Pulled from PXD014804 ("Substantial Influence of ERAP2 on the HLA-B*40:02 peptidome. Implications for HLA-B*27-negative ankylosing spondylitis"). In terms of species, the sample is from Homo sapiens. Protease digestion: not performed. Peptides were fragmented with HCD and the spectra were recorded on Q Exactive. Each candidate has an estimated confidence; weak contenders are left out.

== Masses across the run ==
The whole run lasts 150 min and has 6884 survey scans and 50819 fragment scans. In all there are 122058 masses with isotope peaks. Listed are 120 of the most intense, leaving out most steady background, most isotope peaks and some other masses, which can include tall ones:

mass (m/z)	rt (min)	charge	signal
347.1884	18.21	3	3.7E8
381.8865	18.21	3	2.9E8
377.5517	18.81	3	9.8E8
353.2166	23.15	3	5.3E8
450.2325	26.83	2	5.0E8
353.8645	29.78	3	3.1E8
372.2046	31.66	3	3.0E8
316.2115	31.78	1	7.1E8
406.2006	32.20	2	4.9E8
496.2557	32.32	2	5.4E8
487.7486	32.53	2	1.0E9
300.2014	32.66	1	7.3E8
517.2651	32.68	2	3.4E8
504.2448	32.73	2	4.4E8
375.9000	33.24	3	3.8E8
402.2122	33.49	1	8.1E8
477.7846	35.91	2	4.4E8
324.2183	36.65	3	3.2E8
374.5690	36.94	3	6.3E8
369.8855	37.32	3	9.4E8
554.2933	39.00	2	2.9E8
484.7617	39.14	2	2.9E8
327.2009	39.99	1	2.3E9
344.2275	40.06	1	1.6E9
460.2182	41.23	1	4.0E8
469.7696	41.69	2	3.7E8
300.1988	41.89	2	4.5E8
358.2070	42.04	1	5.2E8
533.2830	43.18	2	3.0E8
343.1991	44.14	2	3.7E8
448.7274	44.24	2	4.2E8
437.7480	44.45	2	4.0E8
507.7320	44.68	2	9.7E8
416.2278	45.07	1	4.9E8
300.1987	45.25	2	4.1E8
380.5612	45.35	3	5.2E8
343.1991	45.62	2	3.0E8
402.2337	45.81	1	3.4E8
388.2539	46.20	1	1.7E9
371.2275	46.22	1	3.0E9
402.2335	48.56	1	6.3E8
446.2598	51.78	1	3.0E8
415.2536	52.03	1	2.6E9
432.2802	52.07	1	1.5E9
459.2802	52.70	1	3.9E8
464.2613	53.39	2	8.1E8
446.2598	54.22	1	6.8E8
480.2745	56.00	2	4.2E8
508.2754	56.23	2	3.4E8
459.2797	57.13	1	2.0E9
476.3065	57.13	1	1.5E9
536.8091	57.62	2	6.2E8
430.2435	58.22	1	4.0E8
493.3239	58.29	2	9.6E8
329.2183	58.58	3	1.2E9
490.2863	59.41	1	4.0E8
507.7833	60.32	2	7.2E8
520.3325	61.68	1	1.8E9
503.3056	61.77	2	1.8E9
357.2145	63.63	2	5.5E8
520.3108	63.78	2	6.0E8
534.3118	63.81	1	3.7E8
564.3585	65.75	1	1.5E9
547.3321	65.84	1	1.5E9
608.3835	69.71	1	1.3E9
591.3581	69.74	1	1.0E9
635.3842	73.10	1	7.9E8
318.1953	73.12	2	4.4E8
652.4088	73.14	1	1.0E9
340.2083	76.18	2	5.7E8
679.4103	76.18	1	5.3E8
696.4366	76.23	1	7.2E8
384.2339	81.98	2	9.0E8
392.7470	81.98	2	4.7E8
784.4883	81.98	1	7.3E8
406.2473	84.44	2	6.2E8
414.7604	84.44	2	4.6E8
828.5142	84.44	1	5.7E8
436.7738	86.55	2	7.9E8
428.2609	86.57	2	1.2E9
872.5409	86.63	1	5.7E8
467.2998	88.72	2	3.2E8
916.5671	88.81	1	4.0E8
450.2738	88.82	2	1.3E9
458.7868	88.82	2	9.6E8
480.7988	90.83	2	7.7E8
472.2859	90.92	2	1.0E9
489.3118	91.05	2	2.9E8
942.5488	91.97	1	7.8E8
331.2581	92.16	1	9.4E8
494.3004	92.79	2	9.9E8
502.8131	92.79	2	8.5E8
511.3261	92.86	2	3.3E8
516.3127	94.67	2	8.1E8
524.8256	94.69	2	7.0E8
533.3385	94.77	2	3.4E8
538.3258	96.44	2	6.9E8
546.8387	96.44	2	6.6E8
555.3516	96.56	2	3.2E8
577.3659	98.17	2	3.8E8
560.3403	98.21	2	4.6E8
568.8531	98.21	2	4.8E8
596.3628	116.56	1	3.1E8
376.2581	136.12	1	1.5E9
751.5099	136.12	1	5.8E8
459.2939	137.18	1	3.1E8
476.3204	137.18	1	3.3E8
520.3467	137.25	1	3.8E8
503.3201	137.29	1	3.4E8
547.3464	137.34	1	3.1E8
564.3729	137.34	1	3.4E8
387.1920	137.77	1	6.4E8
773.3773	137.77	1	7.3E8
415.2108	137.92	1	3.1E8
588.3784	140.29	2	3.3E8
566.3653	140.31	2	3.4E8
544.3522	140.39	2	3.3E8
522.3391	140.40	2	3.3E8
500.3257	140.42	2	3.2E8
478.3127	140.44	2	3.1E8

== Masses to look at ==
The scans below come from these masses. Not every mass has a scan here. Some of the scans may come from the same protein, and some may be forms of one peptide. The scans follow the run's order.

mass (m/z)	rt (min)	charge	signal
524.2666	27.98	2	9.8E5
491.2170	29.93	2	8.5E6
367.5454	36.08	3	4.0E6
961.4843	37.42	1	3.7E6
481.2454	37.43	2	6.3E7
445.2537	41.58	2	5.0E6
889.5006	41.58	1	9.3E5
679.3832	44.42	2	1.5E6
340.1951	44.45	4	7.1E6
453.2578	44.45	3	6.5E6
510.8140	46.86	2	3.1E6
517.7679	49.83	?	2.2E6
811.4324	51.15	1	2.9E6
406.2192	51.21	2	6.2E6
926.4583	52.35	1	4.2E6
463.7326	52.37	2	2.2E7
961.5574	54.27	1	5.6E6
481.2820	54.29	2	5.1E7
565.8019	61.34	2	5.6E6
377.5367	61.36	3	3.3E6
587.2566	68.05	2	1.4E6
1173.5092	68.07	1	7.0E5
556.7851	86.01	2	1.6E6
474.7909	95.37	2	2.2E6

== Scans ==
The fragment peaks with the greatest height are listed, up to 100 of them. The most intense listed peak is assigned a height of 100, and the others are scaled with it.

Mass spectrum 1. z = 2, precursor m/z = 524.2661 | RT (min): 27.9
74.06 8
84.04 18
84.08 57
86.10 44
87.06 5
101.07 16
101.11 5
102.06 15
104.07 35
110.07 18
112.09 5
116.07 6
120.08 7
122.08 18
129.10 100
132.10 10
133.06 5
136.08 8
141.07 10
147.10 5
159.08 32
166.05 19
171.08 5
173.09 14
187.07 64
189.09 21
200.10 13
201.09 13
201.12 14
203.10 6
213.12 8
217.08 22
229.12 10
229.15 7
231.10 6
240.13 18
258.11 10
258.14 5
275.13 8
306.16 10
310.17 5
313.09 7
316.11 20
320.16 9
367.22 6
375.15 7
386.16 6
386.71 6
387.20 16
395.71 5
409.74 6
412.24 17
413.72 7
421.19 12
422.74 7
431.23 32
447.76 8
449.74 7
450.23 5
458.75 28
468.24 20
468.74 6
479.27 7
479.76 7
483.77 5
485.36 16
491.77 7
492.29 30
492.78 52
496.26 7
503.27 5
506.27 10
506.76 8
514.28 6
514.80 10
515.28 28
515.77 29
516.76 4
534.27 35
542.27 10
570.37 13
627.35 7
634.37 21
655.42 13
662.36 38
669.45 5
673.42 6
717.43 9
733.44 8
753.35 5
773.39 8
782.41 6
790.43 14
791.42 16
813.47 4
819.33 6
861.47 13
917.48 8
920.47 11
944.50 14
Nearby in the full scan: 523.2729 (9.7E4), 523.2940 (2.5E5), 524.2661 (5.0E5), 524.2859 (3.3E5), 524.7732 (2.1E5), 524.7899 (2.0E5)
Candidate: GEAQKIDRM (high, 99%)
Protein: Cytohesin-1 (CYTH1, Q15438) (or a close relative)
Marked peaks:
84.04,imm(E-H2O)
84.08,imm(K-NH3)
86.10,imm(L/I)
101.07,imm(Q)
101.11,imm(K)
102.06,imm(E)
112.09,imm(R-NH3)
159.08,a2
187.07,b2
258.11,b3
306.16,y2
386.16,b4
386.71,y6-H2O(2+)
387.20,y6-NH3(2+)
395.71,y6(2+)
421.19,y3
431.23,y7(2+)
449.74,b8(2+)
496.26,b5-H2O
534.27,y4
627.35,b6
662.36,y5
773.39,y6-NH3
790.43,y6
861.47,y7

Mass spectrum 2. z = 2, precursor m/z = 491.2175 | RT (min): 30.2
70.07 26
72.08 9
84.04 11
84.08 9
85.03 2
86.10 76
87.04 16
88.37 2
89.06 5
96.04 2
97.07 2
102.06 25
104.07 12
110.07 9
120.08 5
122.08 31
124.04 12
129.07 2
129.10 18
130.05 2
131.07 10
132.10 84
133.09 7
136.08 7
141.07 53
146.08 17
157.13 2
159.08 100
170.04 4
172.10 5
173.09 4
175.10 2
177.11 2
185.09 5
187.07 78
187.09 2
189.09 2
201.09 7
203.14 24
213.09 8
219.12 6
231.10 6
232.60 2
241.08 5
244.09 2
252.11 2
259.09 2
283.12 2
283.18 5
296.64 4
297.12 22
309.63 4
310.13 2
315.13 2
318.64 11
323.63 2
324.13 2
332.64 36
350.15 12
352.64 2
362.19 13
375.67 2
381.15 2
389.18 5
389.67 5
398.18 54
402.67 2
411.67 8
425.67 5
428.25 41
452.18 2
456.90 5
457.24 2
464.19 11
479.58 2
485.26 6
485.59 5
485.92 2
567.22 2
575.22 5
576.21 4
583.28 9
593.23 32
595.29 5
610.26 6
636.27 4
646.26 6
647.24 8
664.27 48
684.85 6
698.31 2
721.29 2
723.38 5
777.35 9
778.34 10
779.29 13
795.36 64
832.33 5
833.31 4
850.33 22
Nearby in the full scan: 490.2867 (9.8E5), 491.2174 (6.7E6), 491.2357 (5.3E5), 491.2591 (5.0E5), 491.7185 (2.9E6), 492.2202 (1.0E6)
Candidate: GEPDHNEAL (high, 99%)
Protein: DNA topoisomerase 3-beta-1 (TOP3B, O95985)
Marked peaks:
70.07,imm(P)
84.04,imm(E-H2O)
86.10,imm(L/I)
102.06,imm(E)
110.07,imm(H)
132.10,y1
159.08,a2
173.09,EA-CO internal
185.09,PD-CO internal
187.07,b2
201.09,EA internal
203.14,y2
213.09,PD internal
244.09,NE internal
252.11,HN internal
297.12,NEA-H2O internal
315.13,NEA internal
350.15,PDH internal
381.15,b7-H2O(2+)
389.18,y7-H2O(2+)
389.67,y7-NH3(2+)
398.18,y7(2+)
425.67,b8(2+)
464.19,PDHN internal
583.28,y5
593.23,PDHNE internal
664.27,PDHNEA internal
698.31,y6
777.35,y7-H2O
778.34,y7-NH3
779.29,b7
795.36,y7
832.33,b8-H2O
833.31,b8-NH3
850.33,b8

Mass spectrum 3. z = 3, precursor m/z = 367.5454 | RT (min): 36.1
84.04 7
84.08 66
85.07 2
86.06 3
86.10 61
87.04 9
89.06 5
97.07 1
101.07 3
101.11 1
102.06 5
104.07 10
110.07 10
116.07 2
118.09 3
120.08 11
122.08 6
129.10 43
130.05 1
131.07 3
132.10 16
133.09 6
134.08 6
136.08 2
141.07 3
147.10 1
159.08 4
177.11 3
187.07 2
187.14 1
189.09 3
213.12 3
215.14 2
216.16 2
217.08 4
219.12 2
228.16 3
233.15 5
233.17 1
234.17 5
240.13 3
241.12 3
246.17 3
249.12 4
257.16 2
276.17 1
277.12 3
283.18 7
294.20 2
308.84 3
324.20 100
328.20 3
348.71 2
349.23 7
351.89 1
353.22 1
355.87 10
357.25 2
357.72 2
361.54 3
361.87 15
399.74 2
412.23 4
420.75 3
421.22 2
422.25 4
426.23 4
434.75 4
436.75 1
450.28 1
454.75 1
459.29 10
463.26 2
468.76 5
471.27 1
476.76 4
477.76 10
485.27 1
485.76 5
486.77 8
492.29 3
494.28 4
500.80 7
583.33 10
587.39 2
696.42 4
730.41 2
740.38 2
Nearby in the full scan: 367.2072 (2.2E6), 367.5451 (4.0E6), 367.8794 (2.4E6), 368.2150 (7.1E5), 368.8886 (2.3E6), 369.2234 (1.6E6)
Candidate: KEFIGRHTL (high, 99%)
Protein: Zinc finger protein 445 (ZNF445, P59923)
Marked peaks:
84.04,imm(E-H2O)
84.08,imm(K-NH3)
86.10,imm(L/I)
101.11,a1
102.06,imm(E)
110.07,imm(H)
120.08,imm(F)
132.10,y1
215.14,y2-H2O
233.15,y2
240.13,b2-H2O
241.12,b2-NH3
348.71,y6(2+)
361.54,p-H2O(3+)
361.87,p-NH3(3+)
422.25,y7(2+)
426.23,b7-NH3(2+)
434.75,b7(2+)
476.76,b8-NH3(2+)
477.76,y8-H2O(2+)
485.27,b8(2+)
486.77,y8(2+)
583.33,y5
696.42,y6

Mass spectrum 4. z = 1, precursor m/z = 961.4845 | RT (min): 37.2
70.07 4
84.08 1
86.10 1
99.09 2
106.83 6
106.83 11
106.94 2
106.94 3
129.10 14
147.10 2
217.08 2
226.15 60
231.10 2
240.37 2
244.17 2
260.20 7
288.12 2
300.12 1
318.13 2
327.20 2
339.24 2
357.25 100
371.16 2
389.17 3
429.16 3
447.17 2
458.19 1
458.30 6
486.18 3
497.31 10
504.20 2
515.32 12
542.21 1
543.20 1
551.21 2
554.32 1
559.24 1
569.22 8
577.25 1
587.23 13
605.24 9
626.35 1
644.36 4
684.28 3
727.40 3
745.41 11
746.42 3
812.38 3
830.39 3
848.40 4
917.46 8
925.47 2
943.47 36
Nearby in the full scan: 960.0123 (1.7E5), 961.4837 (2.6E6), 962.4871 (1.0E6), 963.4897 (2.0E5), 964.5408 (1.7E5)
Candidate: SETEGTPKL (high, 99%)
Protein: INO80 complex subunit E (INO80E, Q8NBZ0)
Marked peaks:
70.07,imm(P)
84.08,imm(K-NH3)
86.10,imm(L/I)
217.08,b2
226.15,PK internal
231.10,ET internal
260.20,y2
288.12,TEG internal
318.13,b3
327.20,TPK internal
339.24,y3-H2O
357.25,y3
389.17,TEGT internal
429.16,b4-H2O
447.17,b4
458.30,y4
486.18,b5-H2O
497.31,y5-H2O
504.20,b5
515.32,y5
577.25,a6
587.23,b6-H2O
605.24,b6
626.35,y6-H2O
644.36,y6
684.28,b7-H2O
727.40,y7-H2O
745.41,y7
812.38,b8-H2O
830.39,b8
943.47,p-H2O

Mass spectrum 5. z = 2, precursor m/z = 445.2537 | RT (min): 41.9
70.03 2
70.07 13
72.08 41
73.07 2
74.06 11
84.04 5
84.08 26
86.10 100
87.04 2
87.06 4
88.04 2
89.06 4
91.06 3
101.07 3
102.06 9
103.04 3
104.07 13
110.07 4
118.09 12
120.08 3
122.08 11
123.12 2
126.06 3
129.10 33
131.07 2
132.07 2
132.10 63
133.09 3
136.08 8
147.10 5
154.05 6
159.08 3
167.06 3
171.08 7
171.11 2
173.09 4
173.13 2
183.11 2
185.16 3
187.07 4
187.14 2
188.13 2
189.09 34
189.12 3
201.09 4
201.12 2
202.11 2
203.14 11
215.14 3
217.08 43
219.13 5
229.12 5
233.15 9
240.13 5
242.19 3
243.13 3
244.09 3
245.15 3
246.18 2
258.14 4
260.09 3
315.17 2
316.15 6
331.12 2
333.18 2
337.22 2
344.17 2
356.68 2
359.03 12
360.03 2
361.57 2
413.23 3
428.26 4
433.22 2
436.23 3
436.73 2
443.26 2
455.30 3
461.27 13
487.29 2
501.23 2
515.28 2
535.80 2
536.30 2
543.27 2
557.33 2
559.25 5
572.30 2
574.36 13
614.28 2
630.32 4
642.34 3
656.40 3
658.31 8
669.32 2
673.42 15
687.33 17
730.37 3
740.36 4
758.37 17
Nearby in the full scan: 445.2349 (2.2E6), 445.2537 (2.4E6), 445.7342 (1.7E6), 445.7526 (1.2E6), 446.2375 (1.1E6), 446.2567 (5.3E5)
Candidate: SEVIKNSL (high, 99%)
Protein: UV radiation resistance-associated gene protein (UVRAG, Q9P2Y5)
Marked peaks:
72.08,imm(V)
84.04,imm(E-H2O)
84.08,imm(K-NH3)
86.10,imm(L/I)
87.06,imm(N)
102.06,imm(E)
132.10,y1
189.09,a2
201.12,y2-H2O
217.08,b2
219.13,y2
229.12,EV internal
242.19,IK internal
315.17,y3-H2O
316.15,b3
333.18,y3
337.22,y6(2+)
443.26,y4-H2O
455.30,VIKN internal
461.27,y4
557.33,b5
574.36,y5
656.40,y6-NH3
673.42,y6

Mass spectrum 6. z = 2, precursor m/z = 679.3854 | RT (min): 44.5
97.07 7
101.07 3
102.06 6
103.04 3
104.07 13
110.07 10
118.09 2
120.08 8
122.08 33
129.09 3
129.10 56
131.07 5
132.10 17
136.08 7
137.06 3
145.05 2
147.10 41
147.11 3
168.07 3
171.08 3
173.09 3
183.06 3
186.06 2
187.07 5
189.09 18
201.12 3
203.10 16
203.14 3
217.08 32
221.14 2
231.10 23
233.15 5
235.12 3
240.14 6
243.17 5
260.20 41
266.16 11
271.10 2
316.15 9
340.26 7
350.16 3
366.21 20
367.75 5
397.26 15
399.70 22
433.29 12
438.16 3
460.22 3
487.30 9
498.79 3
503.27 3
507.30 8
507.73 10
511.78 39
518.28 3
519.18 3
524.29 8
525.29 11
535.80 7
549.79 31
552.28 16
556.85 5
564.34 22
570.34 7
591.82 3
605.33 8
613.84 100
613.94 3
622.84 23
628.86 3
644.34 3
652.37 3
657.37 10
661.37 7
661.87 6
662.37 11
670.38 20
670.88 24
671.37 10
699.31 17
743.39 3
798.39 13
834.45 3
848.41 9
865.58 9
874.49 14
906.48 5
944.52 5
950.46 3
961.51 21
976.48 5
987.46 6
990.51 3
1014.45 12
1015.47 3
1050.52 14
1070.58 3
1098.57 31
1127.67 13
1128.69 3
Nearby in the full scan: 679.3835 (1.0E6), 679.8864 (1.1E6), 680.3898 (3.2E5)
Candidate: TEFDARKLHKL (high, 99%)
Protein: Chromodomain-helicase-DNA-binding protein 1 (CHD1, O14646) (or a close relative)
Marked peaks:
102.06,imm(E)
110.07,imm(H)
120.08,imm(F)
132.10,y1
203.10,a2
231.10,b2
243.17,y2-NH3
260.20,y2
397.26,y3
433.29,y7(2+)
549.79,b9(2+)
564.34,y9(2+)
605.33,b10-NH3(2+)
613.84,b10(2+)
628.86,y10(2+)
670.38,p-H2O(2+)
670.88,p-H2O(2+) 13C
865.58,y7
961.51,b8
1070.58,a9
1098.57,b9
1127.67,y9

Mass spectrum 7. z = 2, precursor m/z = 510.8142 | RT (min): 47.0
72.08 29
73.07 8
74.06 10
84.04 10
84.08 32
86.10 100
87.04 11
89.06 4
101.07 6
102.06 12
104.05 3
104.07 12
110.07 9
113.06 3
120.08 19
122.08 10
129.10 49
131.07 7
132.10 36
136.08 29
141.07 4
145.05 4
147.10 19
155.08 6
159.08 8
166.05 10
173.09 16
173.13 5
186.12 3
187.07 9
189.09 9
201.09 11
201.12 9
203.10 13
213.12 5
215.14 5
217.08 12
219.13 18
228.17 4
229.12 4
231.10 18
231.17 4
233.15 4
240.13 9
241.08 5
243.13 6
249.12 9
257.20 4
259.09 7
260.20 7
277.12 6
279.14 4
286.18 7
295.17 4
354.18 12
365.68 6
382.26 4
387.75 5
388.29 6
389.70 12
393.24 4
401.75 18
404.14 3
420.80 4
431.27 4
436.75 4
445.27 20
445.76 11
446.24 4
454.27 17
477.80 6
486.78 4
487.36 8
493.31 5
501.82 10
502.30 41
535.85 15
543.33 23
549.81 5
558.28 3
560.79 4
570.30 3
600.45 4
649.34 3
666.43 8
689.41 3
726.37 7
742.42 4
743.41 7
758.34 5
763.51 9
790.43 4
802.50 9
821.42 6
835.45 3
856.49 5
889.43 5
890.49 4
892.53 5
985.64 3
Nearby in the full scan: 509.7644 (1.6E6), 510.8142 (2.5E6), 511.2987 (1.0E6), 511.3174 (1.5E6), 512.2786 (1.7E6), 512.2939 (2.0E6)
Candidate: KERKFLSL (fairly high, 95%)
Protein: Serine/threonine-protein kinase Nek2 (NEK2, P51955)
Marked peaks:
84.04,imm(E-H2O)
84.08,imm(K-NH3)
86.10,imm(L/I)
102.06,imm(E)
120.08,imm(F)
132.10,y1
201.12,y2-H2O
219.13,y2
240.13,b2-H2O
393.24,b6-NH3(2+)
401.75,b6(2+)
436.75,b7-NH3(2+)
445.27,b7(2+)
502.30,p-NH3(2+)
689.41,b5
802.50,b6
892.53,y7

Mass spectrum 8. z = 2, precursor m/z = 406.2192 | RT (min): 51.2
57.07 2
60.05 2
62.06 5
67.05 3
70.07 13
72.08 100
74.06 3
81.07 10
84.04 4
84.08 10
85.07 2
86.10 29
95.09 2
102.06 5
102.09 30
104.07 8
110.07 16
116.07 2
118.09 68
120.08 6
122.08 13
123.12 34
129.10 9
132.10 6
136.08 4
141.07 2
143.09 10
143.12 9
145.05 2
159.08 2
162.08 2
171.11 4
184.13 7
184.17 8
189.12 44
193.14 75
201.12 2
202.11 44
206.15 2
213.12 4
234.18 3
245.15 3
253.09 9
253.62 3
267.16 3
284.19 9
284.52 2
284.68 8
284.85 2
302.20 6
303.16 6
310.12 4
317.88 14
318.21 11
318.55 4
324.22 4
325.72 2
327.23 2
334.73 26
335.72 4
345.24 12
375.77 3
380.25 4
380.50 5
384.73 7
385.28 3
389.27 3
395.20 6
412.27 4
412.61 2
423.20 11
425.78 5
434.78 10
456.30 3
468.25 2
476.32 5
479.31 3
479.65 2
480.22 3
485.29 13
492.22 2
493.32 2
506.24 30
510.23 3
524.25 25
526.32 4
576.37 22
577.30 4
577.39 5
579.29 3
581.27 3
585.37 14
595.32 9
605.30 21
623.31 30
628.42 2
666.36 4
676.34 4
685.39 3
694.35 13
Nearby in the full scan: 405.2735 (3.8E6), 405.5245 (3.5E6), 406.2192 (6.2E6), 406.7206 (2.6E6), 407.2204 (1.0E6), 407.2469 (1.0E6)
Candidate: HDGITVAV (high, 98%)
Protein: Ragulator complex protein LAMTOR5 (LAMTOR5, O43504)
Marked peaks:
72.08,imm(V)
74.06,imm(T)
86.10,imm(L/I)
110.07,imm(H)
118.09,y1
171.11,y2-H2O
189.12,y2
253.09,b2
253.62,b5-H2O(2+)
303.16,b6-H2O(2+)
310.12,b3
395.20,a4
423.20,b4
506.24,b5-H2O
524.25,b5
595.32,a6
605.30,b6-H2O
623.31,b6
666.36,a7
676.34,b7-H2O
694.35,b7

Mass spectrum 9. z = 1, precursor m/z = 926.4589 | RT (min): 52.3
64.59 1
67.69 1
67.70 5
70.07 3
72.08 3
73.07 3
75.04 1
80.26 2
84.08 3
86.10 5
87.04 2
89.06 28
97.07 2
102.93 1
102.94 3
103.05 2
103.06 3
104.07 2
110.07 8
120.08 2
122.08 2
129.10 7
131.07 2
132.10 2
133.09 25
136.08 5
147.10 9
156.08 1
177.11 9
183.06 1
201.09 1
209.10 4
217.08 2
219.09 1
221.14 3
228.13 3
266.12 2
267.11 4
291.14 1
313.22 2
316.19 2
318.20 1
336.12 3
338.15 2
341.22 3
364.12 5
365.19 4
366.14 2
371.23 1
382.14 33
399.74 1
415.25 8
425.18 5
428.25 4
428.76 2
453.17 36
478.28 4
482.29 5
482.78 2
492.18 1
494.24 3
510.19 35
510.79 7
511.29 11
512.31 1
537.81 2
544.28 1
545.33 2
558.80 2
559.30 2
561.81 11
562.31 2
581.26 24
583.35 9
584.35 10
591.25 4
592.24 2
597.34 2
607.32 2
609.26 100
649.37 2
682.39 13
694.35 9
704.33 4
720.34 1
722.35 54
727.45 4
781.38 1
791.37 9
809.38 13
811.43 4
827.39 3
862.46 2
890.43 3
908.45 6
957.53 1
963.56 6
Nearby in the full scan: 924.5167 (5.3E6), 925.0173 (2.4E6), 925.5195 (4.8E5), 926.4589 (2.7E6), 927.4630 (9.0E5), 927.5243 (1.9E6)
Candidate: DEHAGVISV (high, 99%)
Protein: Ragulator complex protein LAMTOR5 (LAMTOR5, O43504)
Marked peaks:
72.08,imm(V)
86.10,imm(L/I)
110.07,imm(H)
209.10,HA internal
217.08,a2
228.13,AGV internal
266.12,HAG internal
267.11,EH internal
318.20,y3
341.22,AGVI internal
365.19,HAGV internal
382.14,b3
425.18,a4
453.17,b4
492.18,b5-H2O
510.19,b5
545.33,y6
581.26,a6
591.25,b6-H2O
609.26,b6
682.39,y7
694.35,a7
704.33,b7-H2O
722.35,b7
781.38,a8
791.37,b8-H2O
809.38,b8
811.43,y8
908.45,p-H2O

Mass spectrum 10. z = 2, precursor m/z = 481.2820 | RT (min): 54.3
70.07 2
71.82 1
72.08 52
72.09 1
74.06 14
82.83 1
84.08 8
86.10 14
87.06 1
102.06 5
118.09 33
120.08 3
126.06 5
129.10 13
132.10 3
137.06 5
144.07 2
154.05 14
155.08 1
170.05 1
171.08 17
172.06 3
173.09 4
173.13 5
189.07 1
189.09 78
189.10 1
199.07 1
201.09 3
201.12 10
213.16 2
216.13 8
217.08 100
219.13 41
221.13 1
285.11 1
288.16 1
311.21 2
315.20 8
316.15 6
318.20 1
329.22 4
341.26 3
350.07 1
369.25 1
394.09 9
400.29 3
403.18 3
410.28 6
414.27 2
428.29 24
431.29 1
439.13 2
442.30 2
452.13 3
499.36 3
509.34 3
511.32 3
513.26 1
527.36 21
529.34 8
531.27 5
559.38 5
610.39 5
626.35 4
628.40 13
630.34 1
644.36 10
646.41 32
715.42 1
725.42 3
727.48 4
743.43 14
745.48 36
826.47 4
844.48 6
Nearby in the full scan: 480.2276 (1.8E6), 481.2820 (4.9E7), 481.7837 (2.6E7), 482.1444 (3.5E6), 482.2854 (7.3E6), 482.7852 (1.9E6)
Candidate: SEVSKIVTV (high, 99%)
Protein: Shugoshin 2 (SGO2, Q562F6)
Marked peaks:
72.08,imm(V)
74.06,imm(T)
84.08,imm(K-NH3)
86.10,imm(L/I)
102.06,imm(E)
118.09,y1
189.09,a2
199.07,b2-H2O
201.12,y2-H2O
213.16,IV internal
216.13,SK internal
217.08,b2
219.13,y2
288.16,a3
311.21,SKI-H2O internal
315.20,VSK internal
316.15,b3
318.20,y3
329.22,SKI internal
341.26,KIV internal
403.18,b4
428.29,VSKI internal
431.29,y4
442.30,KIVT internal
513.26,b5-H2O
531.27,b5
559.38,y5
626.35,b6-H2O
628.40,y6-H2O
644.36,b6
646.41,y6
725.42,b7-H2O
727.48,y7-H2O
743.43,b7
745.48,y7
826.47,b8-H2O
844.48,b8

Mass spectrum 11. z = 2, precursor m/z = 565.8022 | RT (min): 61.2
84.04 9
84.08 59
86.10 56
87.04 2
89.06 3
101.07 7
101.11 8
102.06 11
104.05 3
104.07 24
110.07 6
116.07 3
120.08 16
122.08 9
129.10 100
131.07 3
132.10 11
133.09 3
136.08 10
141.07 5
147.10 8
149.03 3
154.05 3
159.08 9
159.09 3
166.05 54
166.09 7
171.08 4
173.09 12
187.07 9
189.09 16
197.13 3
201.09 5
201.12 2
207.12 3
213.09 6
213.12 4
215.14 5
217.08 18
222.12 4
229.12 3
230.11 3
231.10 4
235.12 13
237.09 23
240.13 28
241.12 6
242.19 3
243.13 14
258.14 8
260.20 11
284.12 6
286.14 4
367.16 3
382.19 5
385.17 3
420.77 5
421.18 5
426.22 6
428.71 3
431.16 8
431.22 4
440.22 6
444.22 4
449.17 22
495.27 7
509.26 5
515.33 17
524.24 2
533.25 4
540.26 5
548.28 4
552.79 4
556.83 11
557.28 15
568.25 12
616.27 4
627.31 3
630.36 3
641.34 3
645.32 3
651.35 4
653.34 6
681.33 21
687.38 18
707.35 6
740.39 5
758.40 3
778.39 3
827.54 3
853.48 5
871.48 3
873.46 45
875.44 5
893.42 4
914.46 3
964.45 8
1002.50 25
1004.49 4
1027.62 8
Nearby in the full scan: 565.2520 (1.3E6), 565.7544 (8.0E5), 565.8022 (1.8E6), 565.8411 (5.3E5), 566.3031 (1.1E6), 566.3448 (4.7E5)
Candidate: KEWGDGIRGL (high, 99%)
Protein: Solute carrier family 12 member 6 (SLC12A6, Q9UHW9) (or a close relative)
Marked peaks:
84.04,imm(E-H2O)
84.08,imm(K-NH3)
86.10,imm(L/I)
101.11,a1
102.06,imm(E)
132.10,y1
159.09,imm(W)
240.13,b2-H2O
241.12,b2-NH3
258.14,b2
286.14,DGI internal
426.22,b3-H2O
444.22,b3
515.33,y5
616.27,b5
630.36,y6
687.38,y7
873.46,y8
1002.50,y9
Likely interfering peptide: GEPHFLPDAM(+15.99), 2+, precursor 565.25. Ions: y1 166.05, b2 187.07, y2 237.09, b3 284.12, b4 421.18, y4 449.17, b5 568.25, b6 681.33, b7 778.39, b8 893.42, b9 964.45

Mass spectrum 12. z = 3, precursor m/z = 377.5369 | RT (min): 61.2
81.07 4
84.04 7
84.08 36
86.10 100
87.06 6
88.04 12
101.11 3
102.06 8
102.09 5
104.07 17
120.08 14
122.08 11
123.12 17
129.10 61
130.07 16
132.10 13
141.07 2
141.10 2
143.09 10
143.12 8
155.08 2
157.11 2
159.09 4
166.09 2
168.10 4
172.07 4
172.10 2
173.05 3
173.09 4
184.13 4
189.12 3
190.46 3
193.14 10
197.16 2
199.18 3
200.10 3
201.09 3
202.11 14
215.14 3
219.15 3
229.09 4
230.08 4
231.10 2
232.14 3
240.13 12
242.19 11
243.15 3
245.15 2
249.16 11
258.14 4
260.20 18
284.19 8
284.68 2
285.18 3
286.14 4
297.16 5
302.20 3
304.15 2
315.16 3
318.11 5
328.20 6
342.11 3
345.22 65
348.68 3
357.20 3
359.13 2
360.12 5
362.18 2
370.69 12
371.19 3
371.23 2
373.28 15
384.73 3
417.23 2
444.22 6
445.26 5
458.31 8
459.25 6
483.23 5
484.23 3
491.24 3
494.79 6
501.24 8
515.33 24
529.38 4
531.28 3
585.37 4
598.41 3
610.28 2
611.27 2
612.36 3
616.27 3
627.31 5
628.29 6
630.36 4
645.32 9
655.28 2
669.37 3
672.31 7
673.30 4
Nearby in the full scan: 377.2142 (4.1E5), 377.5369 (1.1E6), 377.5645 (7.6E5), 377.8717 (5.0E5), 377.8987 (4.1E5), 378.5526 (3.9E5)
Same neutral mass as scan 11, in a different charge state and at about the same time. The peaks in common include that scan's b2, b3, b5, y1, y5 and y6.
Candidate: KEWGDGIRGL (high, 99%)
Protein: Solute carrier family 12 member 6 (SLC12A6, Q9UHW9) (or a close relative)
Marked peaks:
84.04,imm(E-H2O)
84.08,imm(K-NH3)
86.10,imm(L/I)
88.04,imm(D)
101.11,a1
102.06,imm(E)
132.10,y1
159.09,imm(W)
189.12,y2
230.08,GDG internal
240.13,b2-H2O
258.14,b2
286.14,DGI internal
328.20,y3-NH3
345.22,y3
359.13,WGD internal
444.22,b3
458.31,y4
483.23,b4-H2O
491.24,b9-H2O(2+)
501.24,b4
515.33,y5
616.27,b5
630.36,y6
655.28,b6-H2O
669.37,y7-H2O
673.30,b6

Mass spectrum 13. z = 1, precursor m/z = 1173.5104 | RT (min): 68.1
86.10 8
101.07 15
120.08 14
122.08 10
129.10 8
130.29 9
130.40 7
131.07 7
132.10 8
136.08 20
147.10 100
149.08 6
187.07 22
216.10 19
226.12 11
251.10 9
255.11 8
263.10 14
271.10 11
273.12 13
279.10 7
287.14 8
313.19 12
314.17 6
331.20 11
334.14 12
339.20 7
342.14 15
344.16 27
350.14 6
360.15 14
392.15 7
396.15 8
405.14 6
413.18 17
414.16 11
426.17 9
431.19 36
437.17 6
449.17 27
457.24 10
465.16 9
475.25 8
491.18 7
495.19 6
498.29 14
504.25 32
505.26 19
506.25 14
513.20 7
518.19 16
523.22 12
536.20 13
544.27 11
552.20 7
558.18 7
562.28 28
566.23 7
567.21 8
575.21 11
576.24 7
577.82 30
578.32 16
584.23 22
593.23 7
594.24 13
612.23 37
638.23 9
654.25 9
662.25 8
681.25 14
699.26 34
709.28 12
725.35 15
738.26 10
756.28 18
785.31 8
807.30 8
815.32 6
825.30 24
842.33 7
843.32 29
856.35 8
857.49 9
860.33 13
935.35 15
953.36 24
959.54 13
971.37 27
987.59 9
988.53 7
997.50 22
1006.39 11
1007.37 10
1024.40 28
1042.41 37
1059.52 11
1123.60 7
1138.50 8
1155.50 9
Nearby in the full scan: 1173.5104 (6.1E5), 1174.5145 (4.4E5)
Candidate: GEFDYSGSQAI (high, 99%)
Protein: Multifunctional protein CAD (CAD, P27708)
Marked peaks:
86.10,imm(L/I)
101.07,imm(Q)
120.08,imm(F)
132.10,y1
136.08,imm(Y)
187.07,b2
255.11,GSQ-H2O internal
273.12,GSQ internal
287.14,SQA internal
313.19,y3-H2O
331.20,y3
334.14,b3
344.16,GSQA internal
360.15,SGSQ internal
392.15,EFD internal
426.17,FDY internal
449.17,b4
457.24,y5-H2O
475.25,y5
513.20,FDYS internal
544.27,y6-H2O
562.28,y6
584.23,a5
612.23,b5
681.25,b6-H2O
699.26,b6
725.35,y7
738.26,b7-H2O
756.28,b7
815.32,a8
825.30,b8-H2O
843.32,b8
953.36,b9-H2O
971.37,b9
1024.40,b10-H2O
1042.41,b10
1155.50,p-H2O

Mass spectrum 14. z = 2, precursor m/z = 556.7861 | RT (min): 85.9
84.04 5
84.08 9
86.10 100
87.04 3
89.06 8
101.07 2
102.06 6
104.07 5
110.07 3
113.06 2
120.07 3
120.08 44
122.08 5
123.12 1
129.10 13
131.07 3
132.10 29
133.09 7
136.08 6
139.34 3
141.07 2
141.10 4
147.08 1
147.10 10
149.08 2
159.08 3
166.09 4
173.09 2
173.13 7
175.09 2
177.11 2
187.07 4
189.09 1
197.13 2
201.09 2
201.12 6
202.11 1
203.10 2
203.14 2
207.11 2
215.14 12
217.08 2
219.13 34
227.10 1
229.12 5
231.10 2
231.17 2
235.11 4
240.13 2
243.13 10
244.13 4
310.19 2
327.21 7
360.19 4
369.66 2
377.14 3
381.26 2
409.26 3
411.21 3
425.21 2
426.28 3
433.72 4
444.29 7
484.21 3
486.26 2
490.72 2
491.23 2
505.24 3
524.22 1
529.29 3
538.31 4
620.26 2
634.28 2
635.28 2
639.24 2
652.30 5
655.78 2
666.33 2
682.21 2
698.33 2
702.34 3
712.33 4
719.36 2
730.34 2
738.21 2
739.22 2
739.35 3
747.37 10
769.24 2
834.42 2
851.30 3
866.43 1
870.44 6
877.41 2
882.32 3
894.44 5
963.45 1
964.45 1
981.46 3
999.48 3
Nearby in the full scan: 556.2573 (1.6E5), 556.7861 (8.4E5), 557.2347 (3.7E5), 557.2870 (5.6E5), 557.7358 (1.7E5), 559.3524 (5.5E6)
Candidate: LEKDNFFSL (high, 99%)
Protein: Shugoshin 2 (SGO2, Q562F6)
Marked peaks:
84.04,imm(E-H2O)
84.08,imm(K-NH3)
86.10,imm(L/I)
102.06,imm(E)
120.08,imm(F)
132.10,y1
201.12,y2-H2O
207.11,FS-CO internal
215.14,a2
219.13,y2
235.11,FS internal
243.13,b2
244.13,KD internal
377.14,DNF internal
486.26,b4
491.23,b8(2+)
505.24,KDNF internal
730.34,b6-NH3
747.37,b6
870.44,y7
877.41,b7-NH3
894.44,b7
963.45,b8-H2O
964.45,b8-NH3
981.46,b8
999.48,y8

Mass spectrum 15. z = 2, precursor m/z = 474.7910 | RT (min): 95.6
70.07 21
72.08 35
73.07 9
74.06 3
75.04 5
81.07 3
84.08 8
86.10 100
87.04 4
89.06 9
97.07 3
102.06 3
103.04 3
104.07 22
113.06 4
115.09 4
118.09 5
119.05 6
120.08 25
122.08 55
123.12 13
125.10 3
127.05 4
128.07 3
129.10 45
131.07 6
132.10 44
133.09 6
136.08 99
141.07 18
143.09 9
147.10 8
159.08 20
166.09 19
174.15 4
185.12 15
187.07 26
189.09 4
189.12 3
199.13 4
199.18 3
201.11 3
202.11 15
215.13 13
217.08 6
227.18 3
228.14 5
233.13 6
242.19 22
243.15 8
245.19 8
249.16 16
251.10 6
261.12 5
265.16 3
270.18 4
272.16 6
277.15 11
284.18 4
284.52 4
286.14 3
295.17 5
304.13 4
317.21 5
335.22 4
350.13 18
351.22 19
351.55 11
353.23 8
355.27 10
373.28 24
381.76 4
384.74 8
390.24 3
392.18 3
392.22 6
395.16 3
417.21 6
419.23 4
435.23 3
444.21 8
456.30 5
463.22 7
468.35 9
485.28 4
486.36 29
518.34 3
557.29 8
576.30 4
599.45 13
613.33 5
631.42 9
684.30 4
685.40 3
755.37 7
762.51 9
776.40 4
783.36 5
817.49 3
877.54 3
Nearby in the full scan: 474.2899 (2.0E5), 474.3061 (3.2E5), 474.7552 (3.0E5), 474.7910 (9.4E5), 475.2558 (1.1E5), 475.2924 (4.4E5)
Candidate: ADYLIKLL (medium, 65%) / ADYLLKLL (very low, 35%)
The sequence fits with Ile and with Leu.
Protein: Chromodomain-helicase-DNA-binding protein 1 (CHD1, O14646) (or a close relative)
Marked peaks (best match):
84.08,imm(K-NH3)
86.10,imm(L/I)
132.10,y1
136.08,imm(Y)
159.08,a2
187.07,b2
227.18,y2-H2O
245.19,y2
350.13,b3
355.27,y3-H2O
373.28,y3
381.76,y6(2+)
390.24,YLI internal
392.18,DYL internal
435.23,a4
463.22,b4
468.35,y4-H2O
486.36,y4
576.30,b5
599.45,y5
762.51,y6
817.49,b7
877.54,y7

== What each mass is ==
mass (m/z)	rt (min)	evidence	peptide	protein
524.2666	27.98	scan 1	GEAQKIDRM	CYTH1 (or a close relative)
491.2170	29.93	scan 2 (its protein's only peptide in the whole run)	GEPDHNEAL	TOP3B (rests on one peptide)
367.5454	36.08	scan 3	KEFIGRHTL	ZNF445
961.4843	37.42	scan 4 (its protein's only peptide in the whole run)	SETEGTPKL	INO80E (rests on one peptide)
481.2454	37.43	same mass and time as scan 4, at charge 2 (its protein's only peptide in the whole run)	SETEGTPKL	INO80E (rests on one peptide)
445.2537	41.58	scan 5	SEVIKNSL	UVRAG
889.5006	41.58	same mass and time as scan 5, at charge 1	SEVIKNSL	UVRAG
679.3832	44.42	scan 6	TEFDARKLHKL	CHD1 (or a close relative)
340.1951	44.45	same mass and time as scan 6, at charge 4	TEFDARKLHKL	CHD1 (or a close relative)
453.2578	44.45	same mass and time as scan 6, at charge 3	TEFDARKLHKL	CHD1 (or a close relative)
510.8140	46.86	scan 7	KERKFLSL	NEK2
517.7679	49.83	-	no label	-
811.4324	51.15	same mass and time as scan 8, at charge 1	HDGITVAV	LAMTOR5
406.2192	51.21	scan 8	HDGITVAV	LAMTOR5
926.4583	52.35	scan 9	DEHAGVISV	LAMTOR5
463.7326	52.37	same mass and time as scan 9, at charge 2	DEHAGVISV	LAMTOR5
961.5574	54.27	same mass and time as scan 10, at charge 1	SEVSKIVTV	SGO2
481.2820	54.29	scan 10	SEVSKIVTV	SGO2
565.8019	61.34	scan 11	KEWGDGIRGL	SLC12A6 (or a close relative)
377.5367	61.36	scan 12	KEWGDGIRGL	SLC12A6 (or a close relative)
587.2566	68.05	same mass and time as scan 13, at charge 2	GEFDYSGSQAI	CAD
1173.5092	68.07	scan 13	GEFDYSGSQAI	CAD
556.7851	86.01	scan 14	LEKDNFFSL	SGO2
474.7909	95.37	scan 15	ADYLIKLL (I or L uncertain)	CHD1 (or a close relative)

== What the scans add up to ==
- Scans 6 and 15: 2 peptides of Chromodomain-helicase-DNA-binding protein 1 (CHD1, O14646). These scans cover residues 1306-1313 and 1486-1496 of its 1710 residues. Each could also come from a close relative.
- Scans 8 and 9: 2 peptides of Ragulator complex protein LAMTOR5 (LAMTOR5, O43504). These scans cover residues 39-47 and 79-86 of its 91 residues.
- Scans 10 and 14: 2 peptides of Shugoshin 2 (SGO2, Q562F6). These scans cover residues 370-378 and 836-844 of its 1265 residues.